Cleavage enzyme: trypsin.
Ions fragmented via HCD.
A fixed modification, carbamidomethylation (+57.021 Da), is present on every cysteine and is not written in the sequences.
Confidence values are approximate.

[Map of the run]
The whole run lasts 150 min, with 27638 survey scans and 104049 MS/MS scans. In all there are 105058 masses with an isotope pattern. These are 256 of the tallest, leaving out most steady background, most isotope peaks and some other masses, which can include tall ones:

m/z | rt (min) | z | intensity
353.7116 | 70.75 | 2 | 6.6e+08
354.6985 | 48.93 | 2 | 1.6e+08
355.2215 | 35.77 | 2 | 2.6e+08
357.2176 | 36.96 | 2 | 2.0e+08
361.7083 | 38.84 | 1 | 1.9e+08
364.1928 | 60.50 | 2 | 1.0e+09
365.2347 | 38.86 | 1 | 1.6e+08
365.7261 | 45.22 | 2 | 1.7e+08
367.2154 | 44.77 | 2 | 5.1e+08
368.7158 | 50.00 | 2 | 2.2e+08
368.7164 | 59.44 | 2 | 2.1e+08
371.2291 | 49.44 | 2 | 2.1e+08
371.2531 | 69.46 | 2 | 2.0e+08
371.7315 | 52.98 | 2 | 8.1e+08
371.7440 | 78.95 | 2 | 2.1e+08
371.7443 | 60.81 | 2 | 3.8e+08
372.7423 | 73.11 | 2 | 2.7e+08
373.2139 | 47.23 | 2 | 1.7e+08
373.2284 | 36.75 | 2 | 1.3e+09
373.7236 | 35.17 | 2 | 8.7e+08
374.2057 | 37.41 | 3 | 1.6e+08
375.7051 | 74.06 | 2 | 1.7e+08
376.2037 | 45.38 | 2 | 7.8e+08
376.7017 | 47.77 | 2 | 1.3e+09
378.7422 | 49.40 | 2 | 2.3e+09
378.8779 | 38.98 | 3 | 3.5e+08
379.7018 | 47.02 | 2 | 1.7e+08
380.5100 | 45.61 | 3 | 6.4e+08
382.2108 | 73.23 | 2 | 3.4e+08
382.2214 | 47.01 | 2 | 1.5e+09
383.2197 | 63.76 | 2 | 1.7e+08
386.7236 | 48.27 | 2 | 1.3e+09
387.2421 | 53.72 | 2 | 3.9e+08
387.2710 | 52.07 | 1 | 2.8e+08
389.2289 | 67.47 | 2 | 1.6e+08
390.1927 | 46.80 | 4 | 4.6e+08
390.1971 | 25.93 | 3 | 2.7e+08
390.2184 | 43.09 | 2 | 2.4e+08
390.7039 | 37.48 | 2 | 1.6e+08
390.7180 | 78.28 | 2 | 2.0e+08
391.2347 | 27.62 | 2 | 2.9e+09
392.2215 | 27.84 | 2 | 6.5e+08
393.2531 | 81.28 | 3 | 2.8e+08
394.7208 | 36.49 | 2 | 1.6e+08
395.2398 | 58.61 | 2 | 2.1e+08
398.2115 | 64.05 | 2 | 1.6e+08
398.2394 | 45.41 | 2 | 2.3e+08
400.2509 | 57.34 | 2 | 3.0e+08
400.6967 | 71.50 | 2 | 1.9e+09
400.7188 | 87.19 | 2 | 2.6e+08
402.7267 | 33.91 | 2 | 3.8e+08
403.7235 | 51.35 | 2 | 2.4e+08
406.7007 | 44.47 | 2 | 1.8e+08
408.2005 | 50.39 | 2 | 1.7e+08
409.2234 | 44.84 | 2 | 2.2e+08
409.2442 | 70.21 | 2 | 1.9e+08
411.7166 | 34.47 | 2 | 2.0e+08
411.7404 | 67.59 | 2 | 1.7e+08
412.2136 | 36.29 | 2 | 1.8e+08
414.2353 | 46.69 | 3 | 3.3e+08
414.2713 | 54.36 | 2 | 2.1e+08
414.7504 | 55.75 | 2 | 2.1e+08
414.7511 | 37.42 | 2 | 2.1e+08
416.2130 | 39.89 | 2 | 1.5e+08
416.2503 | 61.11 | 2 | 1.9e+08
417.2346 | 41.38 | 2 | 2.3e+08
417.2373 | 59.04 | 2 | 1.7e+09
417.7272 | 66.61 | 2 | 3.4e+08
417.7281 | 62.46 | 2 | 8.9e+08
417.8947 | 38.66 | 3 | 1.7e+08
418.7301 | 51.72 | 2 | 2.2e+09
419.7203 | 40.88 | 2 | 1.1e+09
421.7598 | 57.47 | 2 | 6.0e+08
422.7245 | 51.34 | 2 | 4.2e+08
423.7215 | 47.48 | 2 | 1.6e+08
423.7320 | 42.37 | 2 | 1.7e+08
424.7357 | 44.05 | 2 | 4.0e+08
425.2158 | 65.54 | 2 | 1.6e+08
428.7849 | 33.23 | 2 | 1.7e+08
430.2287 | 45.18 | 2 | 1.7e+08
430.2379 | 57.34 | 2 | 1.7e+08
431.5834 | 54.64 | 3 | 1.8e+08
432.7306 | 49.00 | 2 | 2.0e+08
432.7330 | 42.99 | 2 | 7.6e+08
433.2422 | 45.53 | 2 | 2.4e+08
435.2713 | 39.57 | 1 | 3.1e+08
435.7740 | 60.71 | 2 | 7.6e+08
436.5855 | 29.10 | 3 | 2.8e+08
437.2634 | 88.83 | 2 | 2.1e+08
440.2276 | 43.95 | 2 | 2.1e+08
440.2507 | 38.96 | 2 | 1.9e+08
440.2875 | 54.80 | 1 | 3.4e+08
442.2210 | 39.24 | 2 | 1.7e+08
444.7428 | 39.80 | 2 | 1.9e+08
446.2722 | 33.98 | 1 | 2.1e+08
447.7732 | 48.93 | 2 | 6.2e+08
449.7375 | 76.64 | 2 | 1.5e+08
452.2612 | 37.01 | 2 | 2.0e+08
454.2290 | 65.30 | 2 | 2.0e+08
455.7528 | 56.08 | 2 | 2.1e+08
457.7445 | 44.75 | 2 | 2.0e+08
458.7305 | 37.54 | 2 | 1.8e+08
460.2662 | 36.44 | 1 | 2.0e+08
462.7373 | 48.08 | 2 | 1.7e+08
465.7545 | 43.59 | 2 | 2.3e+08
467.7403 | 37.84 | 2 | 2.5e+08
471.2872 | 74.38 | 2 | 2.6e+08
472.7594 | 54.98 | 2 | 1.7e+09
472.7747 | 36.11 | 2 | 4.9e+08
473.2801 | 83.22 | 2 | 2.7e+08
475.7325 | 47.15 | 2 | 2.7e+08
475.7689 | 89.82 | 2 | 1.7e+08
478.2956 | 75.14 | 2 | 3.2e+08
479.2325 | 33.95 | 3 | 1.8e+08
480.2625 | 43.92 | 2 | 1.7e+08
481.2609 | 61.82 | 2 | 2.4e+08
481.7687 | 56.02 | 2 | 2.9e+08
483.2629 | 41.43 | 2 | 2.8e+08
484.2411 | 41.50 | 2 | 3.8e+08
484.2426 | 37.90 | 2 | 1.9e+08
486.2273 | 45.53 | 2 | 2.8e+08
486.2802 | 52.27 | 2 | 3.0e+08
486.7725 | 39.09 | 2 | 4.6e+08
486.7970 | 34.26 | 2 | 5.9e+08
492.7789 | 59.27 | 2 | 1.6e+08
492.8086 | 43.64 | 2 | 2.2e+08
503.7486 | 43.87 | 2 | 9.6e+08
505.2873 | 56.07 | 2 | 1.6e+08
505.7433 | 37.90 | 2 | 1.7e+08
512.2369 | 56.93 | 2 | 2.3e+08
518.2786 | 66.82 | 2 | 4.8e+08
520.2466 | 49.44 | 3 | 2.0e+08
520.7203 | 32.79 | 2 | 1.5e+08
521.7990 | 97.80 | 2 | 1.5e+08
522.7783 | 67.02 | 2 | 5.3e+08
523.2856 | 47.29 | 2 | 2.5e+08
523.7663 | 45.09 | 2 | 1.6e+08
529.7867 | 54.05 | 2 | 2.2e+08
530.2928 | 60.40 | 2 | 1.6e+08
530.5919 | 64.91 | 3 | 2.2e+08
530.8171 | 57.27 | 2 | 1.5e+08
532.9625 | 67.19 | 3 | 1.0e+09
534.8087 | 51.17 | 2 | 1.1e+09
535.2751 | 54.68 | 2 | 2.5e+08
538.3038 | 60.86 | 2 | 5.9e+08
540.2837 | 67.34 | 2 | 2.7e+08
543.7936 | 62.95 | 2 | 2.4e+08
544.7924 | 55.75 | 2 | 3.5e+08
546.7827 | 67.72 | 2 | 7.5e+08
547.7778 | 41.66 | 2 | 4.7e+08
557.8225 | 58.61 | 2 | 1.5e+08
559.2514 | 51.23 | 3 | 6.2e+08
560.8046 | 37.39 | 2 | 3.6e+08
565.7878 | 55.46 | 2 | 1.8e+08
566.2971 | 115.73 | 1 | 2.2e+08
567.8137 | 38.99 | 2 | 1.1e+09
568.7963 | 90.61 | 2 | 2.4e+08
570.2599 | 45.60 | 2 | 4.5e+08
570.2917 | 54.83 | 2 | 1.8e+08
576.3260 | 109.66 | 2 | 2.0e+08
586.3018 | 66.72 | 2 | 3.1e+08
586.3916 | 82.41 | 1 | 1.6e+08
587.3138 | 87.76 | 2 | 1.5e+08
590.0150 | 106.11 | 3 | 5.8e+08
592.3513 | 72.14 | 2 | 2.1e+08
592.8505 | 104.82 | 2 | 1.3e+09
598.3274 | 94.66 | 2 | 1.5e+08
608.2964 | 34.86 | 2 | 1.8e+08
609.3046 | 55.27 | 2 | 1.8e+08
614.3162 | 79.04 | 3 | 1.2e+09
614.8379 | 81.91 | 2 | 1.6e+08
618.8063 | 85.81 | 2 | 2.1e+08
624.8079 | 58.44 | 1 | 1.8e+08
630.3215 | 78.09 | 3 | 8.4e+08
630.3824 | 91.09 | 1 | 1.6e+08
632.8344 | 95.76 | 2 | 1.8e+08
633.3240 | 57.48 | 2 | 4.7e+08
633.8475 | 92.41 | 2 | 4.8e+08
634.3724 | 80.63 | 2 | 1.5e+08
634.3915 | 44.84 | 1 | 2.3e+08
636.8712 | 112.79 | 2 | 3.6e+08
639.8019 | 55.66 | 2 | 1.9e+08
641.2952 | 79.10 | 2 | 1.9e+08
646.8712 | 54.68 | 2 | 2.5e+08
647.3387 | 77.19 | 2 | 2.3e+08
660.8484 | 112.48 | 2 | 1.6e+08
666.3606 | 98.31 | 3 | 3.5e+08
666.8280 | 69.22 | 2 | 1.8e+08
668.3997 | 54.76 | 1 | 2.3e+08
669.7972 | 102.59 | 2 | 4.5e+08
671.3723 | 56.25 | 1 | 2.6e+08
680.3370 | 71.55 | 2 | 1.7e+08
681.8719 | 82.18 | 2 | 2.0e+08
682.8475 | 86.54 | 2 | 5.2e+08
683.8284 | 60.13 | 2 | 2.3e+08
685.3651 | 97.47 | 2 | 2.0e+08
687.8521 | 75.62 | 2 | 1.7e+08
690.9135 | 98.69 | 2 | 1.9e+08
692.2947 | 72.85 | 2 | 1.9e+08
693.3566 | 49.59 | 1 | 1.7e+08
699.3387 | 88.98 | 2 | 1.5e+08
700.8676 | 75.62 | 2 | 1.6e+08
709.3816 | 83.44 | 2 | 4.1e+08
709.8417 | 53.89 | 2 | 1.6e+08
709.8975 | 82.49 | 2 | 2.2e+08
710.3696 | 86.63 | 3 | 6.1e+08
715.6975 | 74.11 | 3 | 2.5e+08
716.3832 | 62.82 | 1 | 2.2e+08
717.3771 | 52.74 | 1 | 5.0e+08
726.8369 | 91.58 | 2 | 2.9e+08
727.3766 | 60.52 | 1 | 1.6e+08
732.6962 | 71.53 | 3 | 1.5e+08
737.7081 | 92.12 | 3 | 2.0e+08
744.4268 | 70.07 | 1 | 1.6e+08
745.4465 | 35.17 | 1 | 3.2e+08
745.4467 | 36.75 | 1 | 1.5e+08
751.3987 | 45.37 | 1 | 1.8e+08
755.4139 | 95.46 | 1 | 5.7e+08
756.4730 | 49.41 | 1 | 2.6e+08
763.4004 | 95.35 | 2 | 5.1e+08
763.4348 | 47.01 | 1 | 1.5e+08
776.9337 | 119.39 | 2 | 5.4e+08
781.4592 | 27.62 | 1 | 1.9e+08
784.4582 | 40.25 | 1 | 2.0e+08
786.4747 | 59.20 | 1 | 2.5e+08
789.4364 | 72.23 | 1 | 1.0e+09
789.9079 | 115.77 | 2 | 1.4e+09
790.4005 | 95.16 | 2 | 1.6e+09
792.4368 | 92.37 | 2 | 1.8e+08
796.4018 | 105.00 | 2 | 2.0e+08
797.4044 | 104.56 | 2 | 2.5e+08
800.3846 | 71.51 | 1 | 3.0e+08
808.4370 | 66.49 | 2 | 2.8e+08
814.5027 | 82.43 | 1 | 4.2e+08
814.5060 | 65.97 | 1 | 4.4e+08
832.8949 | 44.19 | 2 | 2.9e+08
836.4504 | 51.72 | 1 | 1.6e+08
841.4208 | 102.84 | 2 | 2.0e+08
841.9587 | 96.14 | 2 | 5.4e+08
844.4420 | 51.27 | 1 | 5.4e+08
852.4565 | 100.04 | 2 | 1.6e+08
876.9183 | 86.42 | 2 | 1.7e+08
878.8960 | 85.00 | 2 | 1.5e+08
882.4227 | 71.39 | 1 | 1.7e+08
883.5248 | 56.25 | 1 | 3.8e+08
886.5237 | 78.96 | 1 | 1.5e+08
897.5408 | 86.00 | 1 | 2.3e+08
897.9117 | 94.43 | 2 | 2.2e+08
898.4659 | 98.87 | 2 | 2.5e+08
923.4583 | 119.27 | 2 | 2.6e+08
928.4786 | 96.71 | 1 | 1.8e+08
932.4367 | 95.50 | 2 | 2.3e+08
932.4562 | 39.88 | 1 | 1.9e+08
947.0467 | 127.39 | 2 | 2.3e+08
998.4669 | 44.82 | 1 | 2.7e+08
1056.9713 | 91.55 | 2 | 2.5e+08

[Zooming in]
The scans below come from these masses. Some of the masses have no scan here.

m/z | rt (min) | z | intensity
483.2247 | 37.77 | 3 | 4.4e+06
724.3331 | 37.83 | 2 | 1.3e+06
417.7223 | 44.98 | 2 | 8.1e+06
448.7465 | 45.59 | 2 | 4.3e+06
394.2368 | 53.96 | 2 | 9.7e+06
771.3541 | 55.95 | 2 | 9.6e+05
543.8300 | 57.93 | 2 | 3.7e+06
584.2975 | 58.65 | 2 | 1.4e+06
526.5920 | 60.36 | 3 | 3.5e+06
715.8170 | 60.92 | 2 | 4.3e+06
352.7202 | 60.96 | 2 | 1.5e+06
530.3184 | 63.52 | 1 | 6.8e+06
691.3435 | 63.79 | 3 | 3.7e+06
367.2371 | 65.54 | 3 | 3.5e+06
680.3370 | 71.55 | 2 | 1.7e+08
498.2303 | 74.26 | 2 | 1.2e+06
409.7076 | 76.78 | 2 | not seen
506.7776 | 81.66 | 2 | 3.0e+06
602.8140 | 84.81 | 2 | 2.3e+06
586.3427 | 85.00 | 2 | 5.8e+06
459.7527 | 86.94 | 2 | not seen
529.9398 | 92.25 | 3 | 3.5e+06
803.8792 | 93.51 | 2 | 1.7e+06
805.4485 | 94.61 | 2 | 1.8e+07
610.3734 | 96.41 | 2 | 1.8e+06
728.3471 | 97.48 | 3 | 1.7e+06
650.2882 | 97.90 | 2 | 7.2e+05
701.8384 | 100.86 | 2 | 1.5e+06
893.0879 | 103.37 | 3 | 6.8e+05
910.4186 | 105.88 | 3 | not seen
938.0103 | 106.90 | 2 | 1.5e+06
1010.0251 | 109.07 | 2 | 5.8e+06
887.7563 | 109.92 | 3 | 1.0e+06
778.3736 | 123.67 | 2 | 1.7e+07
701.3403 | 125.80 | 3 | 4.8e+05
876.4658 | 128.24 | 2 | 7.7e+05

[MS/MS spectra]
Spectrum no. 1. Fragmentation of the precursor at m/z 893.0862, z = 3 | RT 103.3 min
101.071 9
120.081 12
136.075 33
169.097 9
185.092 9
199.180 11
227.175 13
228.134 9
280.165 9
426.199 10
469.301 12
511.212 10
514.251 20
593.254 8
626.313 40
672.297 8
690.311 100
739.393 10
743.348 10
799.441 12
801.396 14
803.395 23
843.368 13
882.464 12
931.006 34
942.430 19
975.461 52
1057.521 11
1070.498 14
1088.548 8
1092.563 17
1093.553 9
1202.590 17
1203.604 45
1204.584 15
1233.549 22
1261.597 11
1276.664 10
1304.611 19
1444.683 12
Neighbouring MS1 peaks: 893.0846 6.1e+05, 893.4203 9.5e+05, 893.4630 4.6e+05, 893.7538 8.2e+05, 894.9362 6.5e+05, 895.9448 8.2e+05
Best candidate: NPDVSGCLVQYPATDGSILPPDSM[+15.9949]K
Confidence: probable
Marked peaks: 593.254 = y5, 690.311 = y6, 803.395 = y7, 1444.683 = y14, 426.199 = b4, 843.368 = b8, 942.430 = b9, 1070.498 = b10, 1233.549 = b11, 626.313 = y6-CH4SO, 672.297 = y6-H2O, 739.393 = y7-CH4SO, 101.071 = Q immonium, 136.075 = Y immonium

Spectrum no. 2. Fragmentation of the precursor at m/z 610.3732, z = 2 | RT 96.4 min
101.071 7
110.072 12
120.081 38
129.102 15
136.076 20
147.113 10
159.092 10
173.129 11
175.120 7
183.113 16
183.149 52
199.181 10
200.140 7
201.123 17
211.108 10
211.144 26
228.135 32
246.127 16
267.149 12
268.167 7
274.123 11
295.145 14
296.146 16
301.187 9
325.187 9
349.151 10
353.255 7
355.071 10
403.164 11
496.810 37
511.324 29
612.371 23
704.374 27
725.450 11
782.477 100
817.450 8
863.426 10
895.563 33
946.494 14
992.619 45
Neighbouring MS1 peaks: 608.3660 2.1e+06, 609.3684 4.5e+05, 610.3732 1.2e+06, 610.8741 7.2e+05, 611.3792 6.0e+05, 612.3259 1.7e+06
Best candidate: INPLGITPLGPK
Confidence: confident
Marked peaks: 147.113 = y1, 301.187 = y3, 511.324 = y5, 612.371 = y6, 725.450 = y7, 782.477 = y8, 895.563 = y9, 992.619 = y10, 496.810 = y10^2, 228.135 = b2, 325.187 = b3, 129.102 = y1-H2O, 211.108 = b2-NH3, 200.140 = a2, 183.149 = internal PL-CO, 211.144 = internal PL, 268.167 = internal PLG

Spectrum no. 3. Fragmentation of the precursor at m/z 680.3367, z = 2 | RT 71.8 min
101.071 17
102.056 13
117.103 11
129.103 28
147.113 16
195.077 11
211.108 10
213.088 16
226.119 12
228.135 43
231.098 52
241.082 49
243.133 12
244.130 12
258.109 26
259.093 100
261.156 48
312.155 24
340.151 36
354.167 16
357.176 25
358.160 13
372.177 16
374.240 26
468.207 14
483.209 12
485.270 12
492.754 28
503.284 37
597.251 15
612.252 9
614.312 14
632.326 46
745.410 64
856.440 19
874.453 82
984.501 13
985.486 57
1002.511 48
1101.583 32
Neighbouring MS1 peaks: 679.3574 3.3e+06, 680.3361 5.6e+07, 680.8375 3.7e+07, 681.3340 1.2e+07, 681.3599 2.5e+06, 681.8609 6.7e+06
Best candidate: EEVQELEELNK
Confidence: possible
Could also be: EEVQEIEELNK, possible
I/L variants: identical fragment masses.
Marked peaks (first sequence): 147.113 = y1, 261.156 = y2, 374.240 = y3, 503.284 = y4, 632.326 = y5, 745.410 = y6, 874.453 = y7, 1002.511 = y8, 1101.583 = y9, 259.093 = b2, 358.160 = b3, 129.103 = y1-H2O, 244.130 = y2-NH3, 485.270 = y4-H2O, 614.312 = y5-H2O, 856.440 = y7-H2O, 984.501 = y8-H2O, 985.486 = y8-NH3, 492.754 = y8-H2O^2, 241.082 = b2-H2O, 340.151 = b3-H2O, 468.207 = b4-H2O, 597.251 = b5-H2O, 102.056 = a1, 231.098 = a2, 228.135 = internal VQ, 243.133 = internal EL, 258.109 = internal QE, 354.167 = internal ELE-H2O, 357.176 = internal EVQ, 372.177 = internal ELE, 101.071 = Q immonium

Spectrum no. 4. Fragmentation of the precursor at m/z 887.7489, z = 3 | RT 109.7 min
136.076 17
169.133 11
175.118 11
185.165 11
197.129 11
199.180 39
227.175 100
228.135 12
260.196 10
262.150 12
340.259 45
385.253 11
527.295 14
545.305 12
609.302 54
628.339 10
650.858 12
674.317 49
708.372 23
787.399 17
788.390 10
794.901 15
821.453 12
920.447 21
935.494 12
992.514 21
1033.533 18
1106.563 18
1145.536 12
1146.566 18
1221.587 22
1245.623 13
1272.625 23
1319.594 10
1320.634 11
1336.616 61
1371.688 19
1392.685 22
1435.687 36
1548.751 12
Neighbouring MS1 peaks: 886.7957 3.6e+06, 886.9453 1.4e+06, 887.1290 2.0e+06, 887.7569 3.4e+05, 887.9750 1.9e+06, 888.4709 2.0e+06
Best candidate: NPDVSGCLVQYPATDGSILPPDSMK
Confidence: possible
Marked peaks: 674.317 = y6, 787.399 = y7, 136.076 = Y immonium

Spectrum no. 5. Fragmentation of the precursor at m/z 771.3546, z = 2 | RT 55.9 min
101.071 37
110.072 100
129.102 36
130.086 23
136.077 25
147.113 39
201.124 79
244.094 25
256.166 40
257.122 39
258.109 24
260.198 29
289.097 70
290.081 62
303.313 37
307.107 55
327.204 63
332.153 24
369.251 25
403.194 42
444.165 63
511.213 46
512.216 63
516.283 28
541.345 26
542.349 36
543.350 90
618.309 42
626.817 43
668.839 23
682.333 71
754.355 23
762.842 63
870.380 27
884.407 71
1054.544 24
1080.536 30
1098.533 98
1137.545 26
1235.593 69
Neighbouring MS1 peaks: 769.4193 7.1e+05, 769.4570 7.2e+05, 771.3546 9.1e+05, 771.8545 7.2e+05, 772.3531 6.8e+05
Best candidate: DISEARPDITHQC
Confidence: probable
Marked peaks: 307.107 = y2, 444.165 = y3, 870.380 = y7, 884.407 = b8, 1098.533 = b10, 1235.593 = b11, 618.309 = b11^2, 682.333 = b12^2, 289.097 = y2-H2O, 290.081 = y2-NH3, 1080.536 = b10-H2O, 201.124 = a2, 762.842 = prec-NH3^2, 101.071 = Q immonium, 110.072 = H immonium

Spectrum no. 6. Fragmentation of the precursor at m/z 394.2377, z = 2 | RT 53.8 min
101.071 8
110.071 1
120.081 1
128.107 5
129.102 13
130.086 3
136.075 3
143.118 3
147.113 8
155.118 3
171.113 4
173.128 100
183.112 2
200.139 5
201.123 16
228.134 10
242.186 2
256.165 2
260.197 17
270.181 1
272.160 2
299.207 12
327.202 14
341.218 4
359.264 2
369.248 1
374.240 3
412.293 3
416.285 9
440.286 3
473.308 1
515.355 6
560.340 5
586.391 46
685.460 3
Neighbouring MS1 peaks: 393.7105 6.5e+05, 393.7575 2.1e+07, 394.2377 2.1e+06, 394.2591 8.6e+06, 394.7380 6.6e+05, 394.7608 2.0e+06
Best candidate: NLSVGGLK
Confidence: probable
Marked peaks: 147.113 = y1, 260.197 = y2, 374.240 = y4, 473.308 = y5, 560.340 = y6, 228.134 = b2, 129.102 = y1-H2O, 130.086 = y1-NH3, 242.186 = y2-H2O, 299.207 = y3-H2O, 272.160 = y6-NH3^2, 200.139 = a2

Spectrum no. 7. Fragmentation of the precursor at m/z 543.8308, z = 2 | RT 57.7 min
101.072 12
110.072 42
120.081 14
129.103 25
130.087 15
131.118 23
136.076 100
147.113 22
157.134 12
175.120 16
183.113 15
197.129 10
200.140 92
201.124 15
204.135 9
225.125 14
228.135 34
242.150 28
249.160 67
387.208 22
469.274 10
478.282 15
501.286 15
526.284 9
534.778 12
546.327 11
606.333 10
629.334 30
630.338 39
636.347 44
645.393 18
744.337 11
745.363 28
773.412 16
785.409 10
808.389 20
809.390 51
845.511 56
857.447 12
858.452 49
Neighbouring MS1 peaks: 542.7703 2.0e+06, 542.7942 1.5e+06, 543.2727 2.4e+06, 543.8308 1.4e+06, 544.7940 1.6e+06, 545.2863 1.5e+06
Best candidate: IQTVVQVATK
Confidence: likely
Marked peaks: 147.113 = y1, 546.327 = y5, 645.393 = y6, 845.511 = y8, 242.150 = b2, 129.103 = y1-H2O, 130.087 = y1-NH3, 478.282 = y9-H2O^2, 225.125 = b2-NH3, 101.072 = Q immonium

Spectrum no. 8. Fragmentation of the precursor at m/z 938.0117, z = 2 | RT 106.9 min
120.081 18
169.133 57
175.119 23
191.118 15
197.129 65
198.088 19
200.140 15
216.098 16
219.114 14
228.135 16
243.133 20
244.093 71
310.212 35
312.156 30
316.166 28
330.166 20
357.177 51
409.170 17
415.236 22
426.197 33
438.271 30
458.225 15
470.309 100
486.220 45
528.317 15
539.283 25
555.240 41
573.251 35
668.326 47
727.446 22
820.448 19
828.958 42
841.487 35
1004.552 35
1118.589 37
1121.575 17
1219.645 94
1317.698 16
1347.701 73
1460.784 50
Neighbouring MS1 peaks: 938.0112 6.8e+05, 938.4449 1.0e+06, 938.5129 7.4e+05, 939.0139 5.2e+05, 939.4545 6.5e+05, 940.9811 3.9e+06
Best candidate: AFPVLQTNYNGSIPVVR
Confidence: confident
Marked peaks: 175.119 = y1, 470.309 = y4, 727.446 = y7, 841.487 = y8, 1004.552 = y9, 1118.589 = y10, 1219.645 = y11, 1347.701 = y12, 1460.784 = y13, 828.958 = y15^2, 219.114 = b2, 316.166 = b3, 415.236 = b4, 528.317 = b5, 820.448 = y15-NH3^2, 191.118 = a2, 169.133 = internal PV-CO, 197.129 = internal PV, 198.088 = internal TN-H2O, 216.098 = internal TN, 310.212 = internal PVL, 438.271 = internal PVLQ, 120.081 = F immonium

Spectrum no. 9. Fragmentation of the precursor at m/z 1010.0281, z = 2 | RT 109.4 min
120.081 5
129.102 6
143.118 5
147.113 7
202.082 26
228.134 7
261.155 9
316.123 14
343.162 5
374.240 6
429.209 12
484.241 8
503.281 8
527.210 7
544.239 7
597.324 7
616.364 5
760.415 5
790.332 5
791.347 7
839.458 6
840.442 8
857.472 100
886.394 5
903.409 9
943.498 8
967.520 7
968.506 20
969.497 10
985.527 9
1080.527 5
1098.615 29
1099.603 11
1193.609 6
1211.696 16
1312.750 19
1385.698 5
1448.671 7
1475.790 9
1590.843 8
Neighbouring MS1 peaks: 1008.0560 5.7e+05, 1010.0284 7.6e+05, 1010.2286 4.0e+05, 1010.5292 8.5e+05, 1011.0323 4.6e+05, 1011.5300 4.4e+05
Best candidate: NSNLDYTILQPGSLELNK
Confidence: confident
Marked peaks: 147.113 = y1, 261.155 = y2, 374.240 = y3, 503.281 = y4, 616.364 = y5, 760.415 = y7, 857.472 = y8, 985.527 = y9, 1098.615 = y10, 1211.696 = y11, 1312.750 = y12, 1475.790 = y13, 1590.843 = y14, 202.082 = b2, 316.123 = b3, 429.209 = b4, 544.239 = b5, 129.102 = y1-H2O, 839.458 = y8-H2O, 840.442 = y8-NH3, 967.520 = y9-H2O, 968.506 = y9-NH3, 527.210 = b5-NH3, 790.332 = b7-H2O, 903.409 = b8-H2O, 228.134 = internal NL, 343.162 = internal NLD, 484.241 = internal PGSLE, 597.324 = internal PGSLEL

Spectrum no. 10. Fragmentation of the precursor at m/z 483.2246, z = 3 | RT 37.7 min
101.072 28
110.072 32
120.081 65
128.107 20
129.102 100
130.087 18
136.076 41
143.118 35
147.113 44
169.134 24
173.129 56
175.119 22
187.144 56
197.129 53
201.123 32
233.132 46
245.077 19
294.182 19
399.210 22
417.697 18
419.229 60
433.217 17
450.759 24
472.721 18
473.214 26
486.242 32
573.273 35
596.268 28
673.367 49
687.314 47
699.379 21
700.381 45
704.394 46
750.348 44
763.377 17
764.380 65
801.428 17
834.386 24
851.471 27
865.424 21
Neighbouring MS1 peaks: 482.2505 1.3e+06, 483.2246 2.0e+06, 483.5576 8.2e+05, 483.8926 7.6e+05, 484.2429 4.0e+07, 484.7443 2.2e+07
Best candidate: QLDEQFNSSHSR
Confidence: confident
Marked peaks: 175.119 = y1, 399.210 = y3, 486.242 = y4, 573.273 = y5, 687.314 = y6, 834.386 = y7, 417.697 = y7^2, 472.721 = y8-H2O^2, 473.214 = y8-NH3^2, 596.268 = b5-H2O, 101.072 = a1, 110.072 = H immonium, 120.081 = F immonium

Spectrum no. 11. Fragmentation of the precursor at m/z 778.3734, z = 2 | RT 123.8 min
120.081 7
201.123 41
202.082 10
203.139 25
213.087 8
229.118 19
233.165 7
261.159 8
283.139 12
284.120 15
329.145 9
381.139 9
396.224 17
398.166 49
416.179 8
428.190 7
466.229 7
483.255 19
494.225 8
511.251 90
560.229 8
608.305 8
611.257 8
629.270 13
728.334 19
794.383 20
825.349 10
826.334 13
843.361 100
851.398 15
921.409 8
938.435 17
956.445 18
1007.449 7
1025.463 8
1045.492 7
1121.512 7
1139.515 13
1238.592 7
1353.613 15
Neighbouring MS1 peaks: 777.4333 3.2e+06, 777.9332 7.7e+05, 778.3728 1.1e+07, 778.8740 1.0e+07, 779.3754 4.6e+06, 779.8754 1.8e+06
Best candidate: DPANLPWGSSNVDIA
Confidence: confident
Marked peaks: 203.139 = y2, 1045.492 = y10, 213.087 = b2, 284.120 = b3, 398.166 = b4, 511.251 = b5, 608.305 = b6, 794.383 = b7, 851.398 = b8, 938.435 = b9, 1025.463 = b10, 1139.515 = b11, 1238.592 = b12, 1353.613 = b13, 381.139 = b4-NH3, 494.225 = b5-NH3, 921.409 = b9-NH3, 1007.449 = b10-H2O, 1121.512 = b11-H2O, 483.255 = a5, 201.123 = internal DI-CO, 202.082 = internal SN, 229.118 = internal DI, 283.139 = internal PAN, 329.145 = internal NVD, 396.224 = internal PANL, 416.179 = internal SNVD, 428.190 = internal PWGS, 629.270 = internal PWGSSN

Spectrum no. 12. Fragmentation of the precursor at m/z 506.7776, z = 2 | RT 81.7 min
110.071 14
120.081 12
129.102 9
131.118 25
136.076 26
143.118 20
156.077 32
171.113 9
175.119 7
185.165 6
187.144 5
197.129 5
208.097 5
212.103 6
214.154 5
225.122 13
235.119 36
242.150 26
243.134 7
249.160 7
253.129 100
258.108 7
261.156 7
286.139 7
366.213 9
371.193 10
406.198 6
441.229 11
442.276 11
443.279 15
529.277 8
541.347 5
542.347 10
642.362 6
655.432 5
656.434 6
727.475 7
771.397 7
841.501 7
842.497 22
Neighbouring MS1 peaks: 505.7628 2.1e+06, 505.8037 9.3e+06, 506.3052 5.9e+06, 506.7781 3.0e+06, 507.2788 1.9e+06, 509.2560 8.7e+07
Best candidate: not identified

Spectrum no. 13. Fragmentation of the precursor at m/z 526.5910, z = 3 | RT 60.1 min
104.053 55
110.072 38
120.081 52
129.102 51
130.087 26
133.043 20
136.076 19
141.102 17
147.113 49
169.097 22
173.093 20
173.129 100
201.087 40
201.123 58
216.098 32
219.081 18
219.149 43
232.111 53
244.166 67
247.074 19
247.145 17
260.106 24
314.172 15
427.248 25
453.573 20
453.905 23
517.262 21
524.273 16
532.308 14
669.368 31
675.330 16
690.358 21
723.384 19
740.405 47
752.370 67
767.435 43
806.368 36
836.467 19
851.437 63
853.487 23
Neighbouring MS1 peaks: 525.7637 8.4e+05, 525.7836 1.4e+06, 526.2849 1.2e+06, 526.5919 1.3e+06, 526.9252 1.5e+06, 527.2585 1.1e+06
Best candidate: no peptide assigned

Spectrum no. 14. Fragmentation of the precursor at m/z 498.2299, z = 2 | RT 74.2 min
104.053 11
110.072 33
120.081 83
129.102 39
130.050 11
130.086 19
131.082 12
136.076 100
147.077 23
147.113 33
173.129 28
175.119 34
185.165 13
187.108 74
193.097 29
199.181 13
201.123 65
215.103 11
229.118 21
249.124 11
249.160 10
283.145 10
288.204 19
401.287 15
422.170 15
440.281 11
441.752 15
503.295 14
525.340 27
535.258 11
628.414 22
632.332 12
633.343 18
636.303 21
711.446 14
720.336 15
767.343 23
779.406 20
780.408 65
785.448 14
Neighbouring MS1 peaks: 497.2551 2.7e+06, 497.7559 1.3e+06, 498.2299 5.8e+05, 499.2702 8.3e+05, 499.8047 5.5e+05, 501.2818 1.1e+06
Best candidate: DLMTLCDK
Confidence: confident
Marked peaks: 147.113 = y1, 422.170 = y3, 535.258 = y4, 636.303 = y5, 767.343 = y6, 229.118 = b2, 129.102 = y1-H2O, 130.086 = y1-NH3, 201.123 = a2, 104.053 = M immonium

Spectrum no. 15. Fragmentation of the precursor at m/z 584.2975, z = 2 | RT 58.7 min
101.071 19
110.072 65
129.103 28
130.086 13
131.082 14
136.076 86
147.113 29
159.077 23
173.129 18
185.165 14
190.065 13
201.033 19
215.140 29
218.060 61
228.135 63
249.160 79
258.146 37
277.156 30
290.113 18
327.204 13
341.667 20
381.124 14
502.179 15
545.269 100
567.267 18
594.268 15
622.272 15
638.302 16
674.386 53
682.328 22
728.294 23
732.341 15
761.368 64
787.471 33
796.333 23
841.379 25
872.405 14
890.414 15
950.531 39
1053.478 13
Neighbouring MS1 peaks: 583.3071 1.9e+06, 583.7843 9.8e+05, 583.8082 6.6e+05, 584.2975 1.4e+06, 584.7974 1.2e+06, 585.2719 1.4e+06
Best candidate: GCYISNAALAK
Confidence: probable
Marked peaks: 147.113 = y1, 674.386 = y7, 787.471 = y8, 950.531 = y9, 218.060 = b2, 381.124 = b3, 129.103 = y1-H2O, 130.086 = y1-NH3, 190.065 = a2, 327.204 = internal AALA, 136.076 = Y immonium

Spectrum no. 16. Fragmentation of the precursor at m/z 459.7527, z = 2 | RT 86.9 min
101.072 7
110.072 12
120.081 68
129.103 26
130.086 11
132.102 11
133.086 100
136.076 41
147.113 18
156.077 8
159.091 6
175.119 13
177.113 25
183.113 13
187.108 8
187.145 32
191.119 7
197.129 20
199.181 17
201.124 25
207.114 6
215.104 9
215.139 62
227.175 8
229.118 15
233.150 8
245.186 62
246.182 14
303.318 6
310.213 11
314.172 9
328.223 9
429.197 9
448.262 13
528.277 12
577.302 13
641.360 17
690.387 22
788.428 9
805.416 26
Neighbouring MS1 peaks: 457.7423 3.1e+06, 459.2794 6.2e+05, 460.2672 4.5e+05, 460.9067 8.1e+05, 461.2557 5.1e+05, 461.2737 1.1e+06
Best candidate: LDLEAMVK
Confidence: confident
Marked peaks: 147.113 = y1, 246.182 = y2, 448.262 = y4, 577.302 = y5, 690.387 = y6, 805.416 = y7, 229.118 = b2, 129.103 = y1-H2O, 130.086 = y1-NH3, 201.124 = a2

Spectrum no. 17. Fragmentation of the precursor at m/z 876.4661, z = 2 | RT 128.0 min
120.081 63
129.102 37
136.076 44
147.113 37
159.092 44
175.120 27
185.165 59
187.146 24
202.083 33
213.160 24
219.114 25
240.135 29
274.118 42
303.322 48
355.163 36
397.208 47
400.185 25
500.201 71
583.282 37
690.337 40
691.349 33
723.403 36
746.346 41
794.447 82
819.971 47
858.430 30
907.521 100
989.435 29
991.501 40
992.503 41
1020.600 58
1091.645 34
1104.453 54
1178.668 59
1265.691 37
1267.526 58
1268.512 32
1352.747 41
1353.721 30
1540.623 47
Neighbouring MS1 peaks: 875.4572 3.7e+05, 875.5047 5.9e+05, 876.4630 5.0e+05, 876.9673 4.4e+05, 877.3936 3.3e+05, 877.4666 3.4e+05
Best candidate: N[+0.9840]GINSSSAIIANLVSYK
Confidence: likely
Could also be: NGIN[+0.9840]SSSAIIANLVSYK, unlikely
Positional isomers that this scan does not fully resolve.
Marked peaks (first sequence): 147.113 = y1, 397.208 = y3, 723.403 = y6, 794.447 = y7, 907.521 = y8, 1020.600 = y9, 1091.645 = y10, 1178.668 = y11, 1265.691 = y12, 1352.747 = y13, 400.185 = b4, 129.102 = y1-H2O, 136.076 = Y immonium

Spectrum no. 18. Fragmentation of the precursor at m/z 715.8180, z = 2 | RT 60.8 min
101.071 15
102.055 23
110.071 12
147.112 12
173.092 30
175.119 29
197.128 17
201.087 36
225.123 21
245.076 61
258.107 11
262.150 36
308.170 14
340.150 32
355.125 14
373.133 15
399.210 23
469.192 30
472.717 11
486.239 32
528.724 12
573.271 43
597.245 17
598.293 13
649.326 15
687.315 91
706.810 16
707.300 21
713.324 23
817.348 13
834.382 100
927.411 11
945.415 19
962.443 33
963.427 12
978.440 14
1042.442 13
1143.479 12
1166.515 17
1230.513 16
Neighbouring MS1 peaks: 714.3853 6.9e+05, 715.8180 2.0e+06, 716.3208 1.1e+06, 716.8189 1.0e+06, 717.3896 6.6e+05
Against scan 10, the neutral mass is about 17.03 Da lighter. The peaks in common include that scan's y1, y3, y4, y5, y6 and y7.
Best candidate: Q[-17.0265]LDEQFNSSHSR
Confidence: likely
Could also be: QLDEQ[-17.0265]FNSSHSR, unlikely
Positional isomers that this scan does not fully resolve.
Marked peaks (first sequence): 175.119 = y1, 262.150 = y2, 399.210 = y3, 486.239 = y4, 573.271 = y5, 687.315 = y6, 834.382 = y7, 962.443 = y8, 225.123 = b2, 340.150 = b3, 469.192 = b4, 597.245 = b5, 945.415 = y8-NH3, 472.717 = y8-H2O^2, 197.128 = a2, 706.810 = prec-H2O^2, 707.300 = prec-NH3^2, 245.076 = internal DE, 258.107 = internal EQ, 355.125 = internal DEQ-H2O, 373.133 = internal DEQ, 101.071 = Q immonium, 102.055 = E immonium, 110.071 = H immonium

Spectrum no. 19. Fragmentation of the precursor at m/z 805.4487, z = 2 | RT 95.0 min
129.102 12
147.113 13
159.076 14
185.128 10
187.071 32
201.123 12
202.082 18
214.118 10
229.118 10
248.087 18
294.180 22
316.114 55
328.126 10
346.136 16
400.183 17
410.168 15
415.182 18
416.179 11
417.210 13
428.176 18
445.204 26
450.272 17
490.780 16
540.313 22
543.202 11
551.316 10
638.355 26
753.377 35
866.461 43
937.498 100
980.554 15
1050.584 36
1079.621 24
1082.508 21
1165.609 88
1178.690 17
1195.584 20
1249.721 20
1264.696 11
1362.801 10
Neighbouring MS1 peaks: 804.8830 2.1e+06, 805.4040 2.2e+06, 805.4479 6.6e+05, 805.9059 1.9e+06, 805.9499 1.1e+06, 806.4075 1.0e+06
Best candidate: not identified

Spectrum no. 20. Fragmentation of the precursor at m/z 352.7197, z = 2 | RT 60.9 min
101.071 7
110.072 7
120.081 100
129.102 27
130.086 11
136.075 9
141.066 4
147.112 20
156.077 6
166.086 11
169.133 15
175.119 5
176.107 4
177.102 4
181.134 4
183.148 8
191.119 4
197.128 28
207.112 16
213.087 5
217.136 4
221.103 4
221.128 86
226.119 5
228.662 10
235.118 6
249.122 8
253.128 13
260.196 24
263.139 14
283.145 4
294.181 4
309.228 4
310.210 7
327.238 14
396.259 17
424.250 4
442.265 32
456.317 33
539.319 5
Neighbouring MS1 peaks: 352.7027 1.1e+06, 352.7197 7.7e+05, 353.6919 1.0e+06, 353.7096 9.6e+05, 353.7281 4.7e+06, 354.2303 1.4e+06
Best candidate: unidentified

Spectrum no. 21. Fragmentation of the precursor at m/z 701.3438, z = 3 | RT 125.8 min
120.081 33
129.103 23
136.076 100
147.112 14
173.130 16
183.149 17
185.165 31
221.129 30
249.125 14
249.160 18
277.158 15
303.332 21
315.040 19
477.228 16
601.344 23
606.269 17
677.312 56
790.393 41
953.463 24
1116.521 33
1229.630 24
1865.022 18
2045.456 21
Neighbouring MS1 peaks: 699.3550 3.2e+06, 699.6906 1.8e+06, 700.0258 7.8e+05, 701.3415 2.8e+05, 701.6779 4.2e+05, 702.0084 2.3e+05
Best candidate: TFDAGPNAVLYYLAENESK
Confidence: probable
Marked peaks: 147.112 = y1, 477.228 = y4, 606.269 = y5, 677.312 = y6, 790.393 = y7, 953.463 = y8, 1116.521 = y9, 249.125 = b2, 129.103 = y1-H2O, 221.129 = a2, 120.081 = F immonium, 136.076 = Y immonium

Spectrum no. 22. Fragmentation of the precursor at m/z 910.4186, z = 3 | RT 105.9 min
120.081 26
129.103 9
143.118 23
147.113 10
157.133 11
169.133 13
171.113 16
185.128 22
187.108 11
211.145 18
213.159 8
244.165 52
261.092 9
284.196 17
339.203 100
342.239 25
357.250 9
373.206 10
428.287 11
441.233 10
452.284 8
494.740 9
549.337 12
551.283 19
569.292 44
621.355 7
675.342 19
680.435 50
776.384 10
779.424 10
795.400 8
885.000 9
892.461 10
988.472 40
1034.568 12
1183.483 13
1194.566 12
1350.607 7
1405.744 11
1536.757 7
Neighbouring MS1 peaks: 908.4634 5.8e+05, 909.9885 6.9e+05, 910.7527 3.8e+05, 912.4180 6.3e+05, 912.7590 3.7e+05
Best candidate: SVFSTDM[+15.9949]EGVNPVFTNPDTPGYNPK
Confidence: probable
Marked peaks: 147.113 = y1, 244.165 = y2, 675.342 = y6, 776.384 = y7, 988.472 = y9, 494.740 = y9^2, 1350.607 = y12, 187.108 = b2, 1183.483 = b11, 129.103 = y1-H2O, 120.081 = F immonium

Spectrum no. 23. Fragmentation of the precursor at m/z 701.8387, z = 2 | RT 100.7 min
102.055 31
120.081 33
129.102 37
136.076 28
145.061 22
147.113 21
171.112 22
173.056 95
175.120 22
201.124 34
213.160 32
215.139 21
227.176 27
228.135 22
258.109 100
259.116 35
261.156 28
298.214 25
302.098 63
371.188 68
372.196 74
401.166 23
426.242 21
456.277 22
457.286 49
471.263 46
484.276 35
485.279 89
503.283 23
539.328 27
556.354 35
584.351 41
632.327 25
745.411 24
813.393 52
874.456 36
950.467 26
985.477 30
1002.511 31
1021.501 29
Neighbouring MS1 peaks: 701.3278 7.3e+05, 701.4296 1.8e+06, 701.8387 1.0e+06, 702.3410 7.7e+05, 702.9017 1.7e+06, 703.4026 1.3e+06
Best candidate: [+43.0058]-EEVQELEELNK
Confidence: possible
Could also be: [+43.0058]-EEVQEIEELNK, possible
I/L variants: identical fragment masses.
Marked peaks (first sequence): 147.113 = y1, 261.156 = y2, 503.283 = y4, 632.327 = y5, 745.411 = y6, 874.456 = y7, 1002.511 = y8, 173.056 = b1, 302.098 = b2, 401.166 = b3, 129.102 = y1-H2O, 985.477 = y8-NH3, 145.061 = a1, 102.055 = E immonium

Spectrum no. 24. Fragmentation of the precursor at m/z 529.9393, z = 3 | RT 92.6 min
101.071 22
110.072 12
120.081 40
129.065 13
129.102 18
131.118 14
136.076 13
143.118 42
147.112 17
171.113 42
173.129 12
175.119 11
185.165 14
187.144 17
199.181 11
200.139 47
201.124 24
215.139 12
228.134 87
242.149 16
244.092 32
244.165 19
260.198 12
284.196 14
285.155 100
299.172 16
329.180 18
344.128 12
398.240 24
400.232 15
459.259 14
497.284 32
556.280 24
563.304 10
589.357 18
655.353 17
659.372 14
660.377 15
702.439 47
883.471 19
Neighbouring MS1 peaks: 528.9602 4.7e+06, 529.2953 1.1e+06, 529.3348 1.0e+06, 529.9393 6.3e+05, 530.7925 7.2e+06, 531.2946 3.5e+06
Best candidate: IQFSPMDITLHER as its M+1 isotope
Confidence: likely
Marked peaks: 175.119 = y1, 655.353 = y5, 883.471 = y7, 556.280 = y9^2, 242.149 = b2, 101.071 = Q immonium, 110.072 = H immonium, 120.081 = F immonium

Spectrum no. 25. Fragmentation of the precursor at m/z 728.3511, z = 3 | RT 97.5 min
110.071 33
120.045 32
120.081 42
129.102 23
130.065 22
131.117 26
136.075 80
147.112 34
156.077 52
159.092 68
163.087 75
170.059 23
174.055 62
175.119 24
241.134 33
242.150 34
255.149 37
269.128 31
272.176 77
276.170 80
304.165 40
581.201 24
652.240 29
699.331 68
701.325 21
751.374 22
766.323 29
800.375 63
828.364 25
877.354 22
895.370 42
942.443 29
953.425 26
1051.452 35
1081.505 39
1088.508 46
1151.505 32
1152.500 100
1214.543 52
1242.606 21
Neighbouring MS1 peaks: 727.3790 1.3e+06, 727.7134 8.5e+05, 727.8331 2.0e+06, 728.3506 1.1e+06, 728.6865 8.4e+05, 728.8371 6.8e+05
Best candidate: NNQGEVWITGANVTPEYYK
Confidence: probable
Marked peaks: 147.112 = y1, 699.331 = y5, 800.375 = y6, 1242.606 = y11, 828.364 = b7, 129.102 = y1-H2O, 1081.505 = b10-H2O, 136.075 = Y immonium, 159.092 = W immonium

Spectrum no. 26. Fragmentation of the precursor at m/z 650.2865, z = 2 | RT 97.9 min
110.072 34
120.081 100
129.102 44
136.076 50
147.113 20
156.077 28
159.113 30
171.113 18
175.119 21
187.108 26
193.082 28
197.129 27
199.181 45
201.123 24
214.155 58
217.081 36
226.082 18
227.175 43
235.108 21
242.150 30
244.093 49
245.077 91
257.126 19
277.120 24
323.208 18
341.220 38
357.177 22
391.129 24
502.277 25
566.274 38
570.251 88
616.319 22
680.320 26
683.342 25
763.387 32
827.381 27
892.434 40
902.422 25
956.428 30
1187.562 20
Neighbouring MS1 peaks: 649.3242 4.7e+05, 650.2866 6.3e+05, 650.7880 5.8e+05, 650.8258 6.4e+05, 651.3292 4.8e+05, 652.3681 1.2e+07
Best candidate: DEVEFNPFM[+15.9949]R
Confidence: confident
Marked peaks: 175.119 = y1, 566.274 = y4, 680.320 = y5, 827.381 = y6, 956.428 = y7, 245.077 = b2, 502.277 = y4-CH4SO, 616.319 = y5-CH4SO, 763.387 = y6-CH4SO, 892.434 = y7-CH4SO, 217.081 = a2, 120.081 = F immonium

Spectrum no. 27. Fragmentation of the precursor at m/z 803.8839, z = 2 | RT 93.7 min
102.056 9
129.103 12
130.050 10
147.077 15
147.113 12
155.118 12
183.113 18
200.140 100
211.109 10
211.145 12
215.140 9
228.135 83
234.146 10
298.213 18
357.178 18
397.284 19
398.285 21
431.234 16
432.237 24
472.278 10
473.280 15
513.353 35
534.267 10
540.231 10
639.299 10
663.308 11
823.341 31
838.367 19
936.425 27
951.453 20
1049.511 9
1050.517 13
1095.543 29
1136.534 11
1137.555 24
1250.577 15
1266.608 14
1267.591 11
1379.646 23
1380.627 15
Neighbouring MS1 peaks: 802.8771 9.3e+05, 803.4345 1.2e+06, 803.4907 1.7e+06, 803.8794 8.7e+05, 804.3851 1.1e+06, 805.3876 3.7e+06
Best candidate: NIENSLLCENWSK
Confidence: confident
Marked peaks: 147.113 = y1, 234.146 = y2, 534.267 = y4, 663.308 = y5, 823.341 = y6, 936.425 = y7, 1049.511 = y8, 1136.534 = y9, 1250.577 = y10, 1379.646 = y11, 228.135 = b2, 357.178 = b3, 129.103 = y1-H2O, 211.109 = b2-NH3, 200.140 = a2, 102.056 = E immonium

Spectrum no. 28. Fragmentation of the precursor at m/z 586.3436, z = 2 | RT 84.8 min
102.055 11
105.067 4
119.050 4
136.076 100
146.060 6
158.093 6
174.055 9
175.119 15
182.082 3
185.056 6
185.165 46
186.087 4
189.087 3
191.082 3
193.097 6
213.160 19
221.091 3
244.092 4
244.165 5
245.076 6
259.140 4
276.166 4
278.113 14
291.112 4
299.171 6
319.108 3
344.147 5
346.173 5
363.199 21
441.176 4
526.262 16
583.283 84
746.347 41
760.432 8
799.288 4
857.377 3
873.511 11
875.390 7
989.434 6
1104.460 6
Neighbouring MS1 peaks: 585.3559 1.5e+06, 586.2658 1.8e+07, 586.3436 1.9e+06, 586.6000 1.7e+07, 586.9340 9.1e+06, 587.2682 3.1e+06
Best candidate: NAILGVSLAASR
Confidence: possible
Marked peaks: 175.119 = y1, 760.432 = y8, 873.511 = y9, 186.087 = b2, 299.171 = b3, 158.093 = a2

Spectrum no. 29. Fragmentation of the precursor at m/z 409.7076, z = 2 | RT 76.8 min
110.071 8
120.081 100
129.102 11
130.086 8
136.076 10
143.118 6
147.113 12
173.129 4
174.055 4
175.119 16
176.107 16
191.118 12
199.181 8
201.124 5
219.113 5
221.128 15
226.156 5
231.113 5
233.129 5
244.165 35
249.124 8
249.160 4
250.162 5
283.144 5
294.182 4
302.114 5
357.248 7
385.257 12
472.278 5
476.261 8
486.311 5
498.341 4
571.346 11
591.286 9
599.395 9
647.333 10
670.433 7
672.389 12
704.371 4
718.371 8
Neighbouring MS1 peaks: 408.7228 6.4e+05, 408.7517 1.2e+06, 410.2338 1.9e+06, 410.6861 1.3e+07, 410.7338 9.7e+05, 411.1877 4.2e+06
Best candidate: unknown

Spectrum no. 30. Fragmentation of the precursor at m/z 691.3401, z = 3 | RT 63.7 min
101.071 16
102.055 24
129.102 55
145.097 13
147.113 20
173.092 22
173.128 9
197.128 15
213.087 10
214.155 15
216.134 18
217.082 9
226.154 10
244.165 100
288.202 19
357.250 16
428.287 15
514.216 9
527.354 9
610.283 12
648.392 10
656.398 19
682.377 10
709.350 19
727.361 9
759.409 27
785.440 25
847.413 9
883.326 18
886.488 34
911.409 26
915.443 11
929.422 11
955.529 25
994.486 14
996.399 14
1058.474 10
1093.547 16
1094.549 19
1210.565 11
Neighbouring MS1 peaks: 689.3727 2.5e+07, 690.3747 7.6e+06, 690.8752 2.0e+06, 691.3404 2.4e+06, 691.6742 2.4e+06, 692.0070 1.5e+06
Best candidate: EASKPDVSDEQTEEVALPK
Confidence: confident
Marked peaks: 147.113 = y1, 244.165 = y2, 357.250 = y3, 428.287 = y4, 527.354 = y5, 656.398 = y6, 785.440 = y7, 886.488 = y8, 727.361 = b7, 929.422 = b9, 1058.474 = b10, 129.102 = y1-H2O, 226.154 = y2-H2O, 610.283 = b6-H2O, 709.350 = b7-H2O, 911.409 = b9-H2O, 102.055 = a1, 173.092 = a2, 213.087 = internal PD, 216.134 = internal SK, 514.216 = internal PDVSD, 101.071 = Q immonium

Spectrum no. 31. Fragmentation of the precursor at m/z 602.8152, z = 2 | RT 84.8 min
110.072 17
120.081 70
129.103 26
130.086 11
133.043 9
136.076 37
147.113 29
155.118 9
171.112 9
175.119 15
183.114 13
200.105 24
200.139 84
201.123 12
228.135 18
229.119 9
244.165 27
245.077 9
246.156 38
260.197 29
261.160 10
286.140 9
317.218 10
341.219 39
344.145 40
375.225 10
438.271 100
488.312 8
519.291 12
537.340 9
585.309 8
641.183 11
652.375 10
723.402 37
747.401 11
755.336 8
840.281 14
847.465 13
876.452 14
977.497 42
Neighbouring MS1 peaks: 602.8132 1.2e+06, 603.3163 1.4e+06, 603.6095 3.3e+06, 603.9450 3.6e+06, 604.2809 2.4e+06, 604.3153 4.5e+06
Best candidate: EDLPTAFNGIK
Confidence: likely
Marked peaks: 147.113 = y1, 260.197 = y2, 317.218 = y3, 847.465 = y8, 245.077 = b2, 129.103 = y1-H2O, 130.086 = y1-NH3, 120.081 = F immonium

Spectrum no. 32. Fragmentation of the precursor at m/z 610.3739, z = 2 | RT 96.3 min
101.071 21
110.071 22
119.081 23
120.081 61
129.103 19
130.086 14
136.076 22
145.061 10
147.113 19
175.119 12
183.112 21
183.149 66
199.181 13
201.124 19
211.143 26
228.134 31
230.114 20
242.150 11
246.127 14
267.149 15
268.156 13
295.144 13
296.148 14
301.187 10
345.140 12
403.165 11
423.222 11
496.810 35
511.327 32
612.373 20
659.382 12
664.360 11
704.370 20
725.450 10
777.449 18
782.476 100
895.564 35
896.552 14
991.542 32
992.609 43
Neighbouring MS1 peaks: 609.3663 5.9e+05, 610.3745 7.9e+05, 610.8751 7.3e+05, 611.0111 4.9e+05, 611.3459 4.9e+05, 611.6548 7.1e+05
The same precursor as scan 2 and at about the same time. Shared peaks include scan 2's y3, y5, y6, y7, y8, y9, y10 and y10^2.
Best candidate: INPLGITPLGPK
Confidence: confident
Marked peaks: 147.113 = y1, 301.187 = y3, 511.327 = y5, 612.373 = y6, 725.450 = y7, 782.476 = y8, 895.564 = y9, 992.609 = y10, 496.810 = y10^2, 228.134 = b2, 129.103 = y1-H2O, 130.086 = y1-NH3

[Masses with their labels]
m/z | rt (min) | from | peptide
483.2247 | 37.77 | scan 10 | QLDEQFNSSHSR
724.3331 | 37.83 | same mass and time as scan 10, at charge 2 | QLDEQFNSSHSR
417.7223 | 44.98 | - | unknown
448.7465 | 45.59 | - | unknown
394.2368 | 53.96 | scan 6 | NLSVGGLK
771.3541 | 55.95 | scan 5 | DISEARPDITHQC
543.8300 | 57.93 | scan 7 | IQTVVQVATK (uncertain)
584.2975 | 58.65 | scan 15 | GCYISNAALAK
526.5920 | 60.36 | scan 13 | unknown
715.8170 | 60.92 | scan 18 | Q[-17.0265]LDEQFNSSHSR (uncertain)
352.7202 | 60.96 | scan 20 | unknown
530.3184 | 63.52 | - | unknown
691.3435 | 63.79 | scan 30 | EASKPDVSDEQTEEVALPK
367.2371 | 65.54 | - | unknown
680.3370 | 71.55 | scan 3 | EEVQELEELNK (I or L uncertain)
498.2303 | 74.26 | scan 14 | DLMTLCDK
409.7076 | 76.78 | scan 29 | unknown
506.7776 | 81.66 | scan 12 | unknown
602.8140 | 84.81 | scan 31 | EDLPTAFNGIK (uncertain)
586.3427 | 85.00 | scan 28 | NAILGVSLAASR (only a guess)
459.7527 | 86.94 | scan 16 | LDLEAMVK
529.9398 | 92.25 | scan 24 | IQFSPMDITLHER as its M+1 isotope (uncertain)
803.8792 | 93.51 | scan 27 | NIENSLLCENWSK
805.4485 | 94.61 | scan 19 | unknown
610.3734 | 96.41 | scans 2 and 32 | INPLGITPLGPK
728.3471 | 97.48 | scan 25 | NNQGEVWITGANVTPEYYK
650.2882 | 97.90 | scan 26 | DEVEFNPFM[+15.9949]R
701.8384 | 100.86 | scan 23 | [+43.0058]-EEVQELEELNK (I or L uncertain)
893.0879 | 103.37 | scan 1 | NPDVSGCLVQYPATDGSILPPDSM[+15.9949]K
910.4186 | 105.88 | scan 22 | SVFSTDM[+15.9949]EGVNPVFTNPDTPGYNPK
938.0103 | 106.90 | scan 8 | AFPVLQTNYNGSIPVVR
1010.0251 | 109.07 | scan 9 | NSNLDYTILQPGSLELNK
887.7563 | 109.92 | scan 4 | NPDVSGCLVQYPATDGSILPPDSMK (uncertain)
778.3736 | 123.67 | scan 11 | DPANLPWGSSNVDIA
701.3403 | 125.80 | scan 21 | TFDAGPNAVLYYLAENESK
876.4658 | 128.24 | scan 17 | N[+0.9840]GINSSSAIIANLVSYK (site uncertain)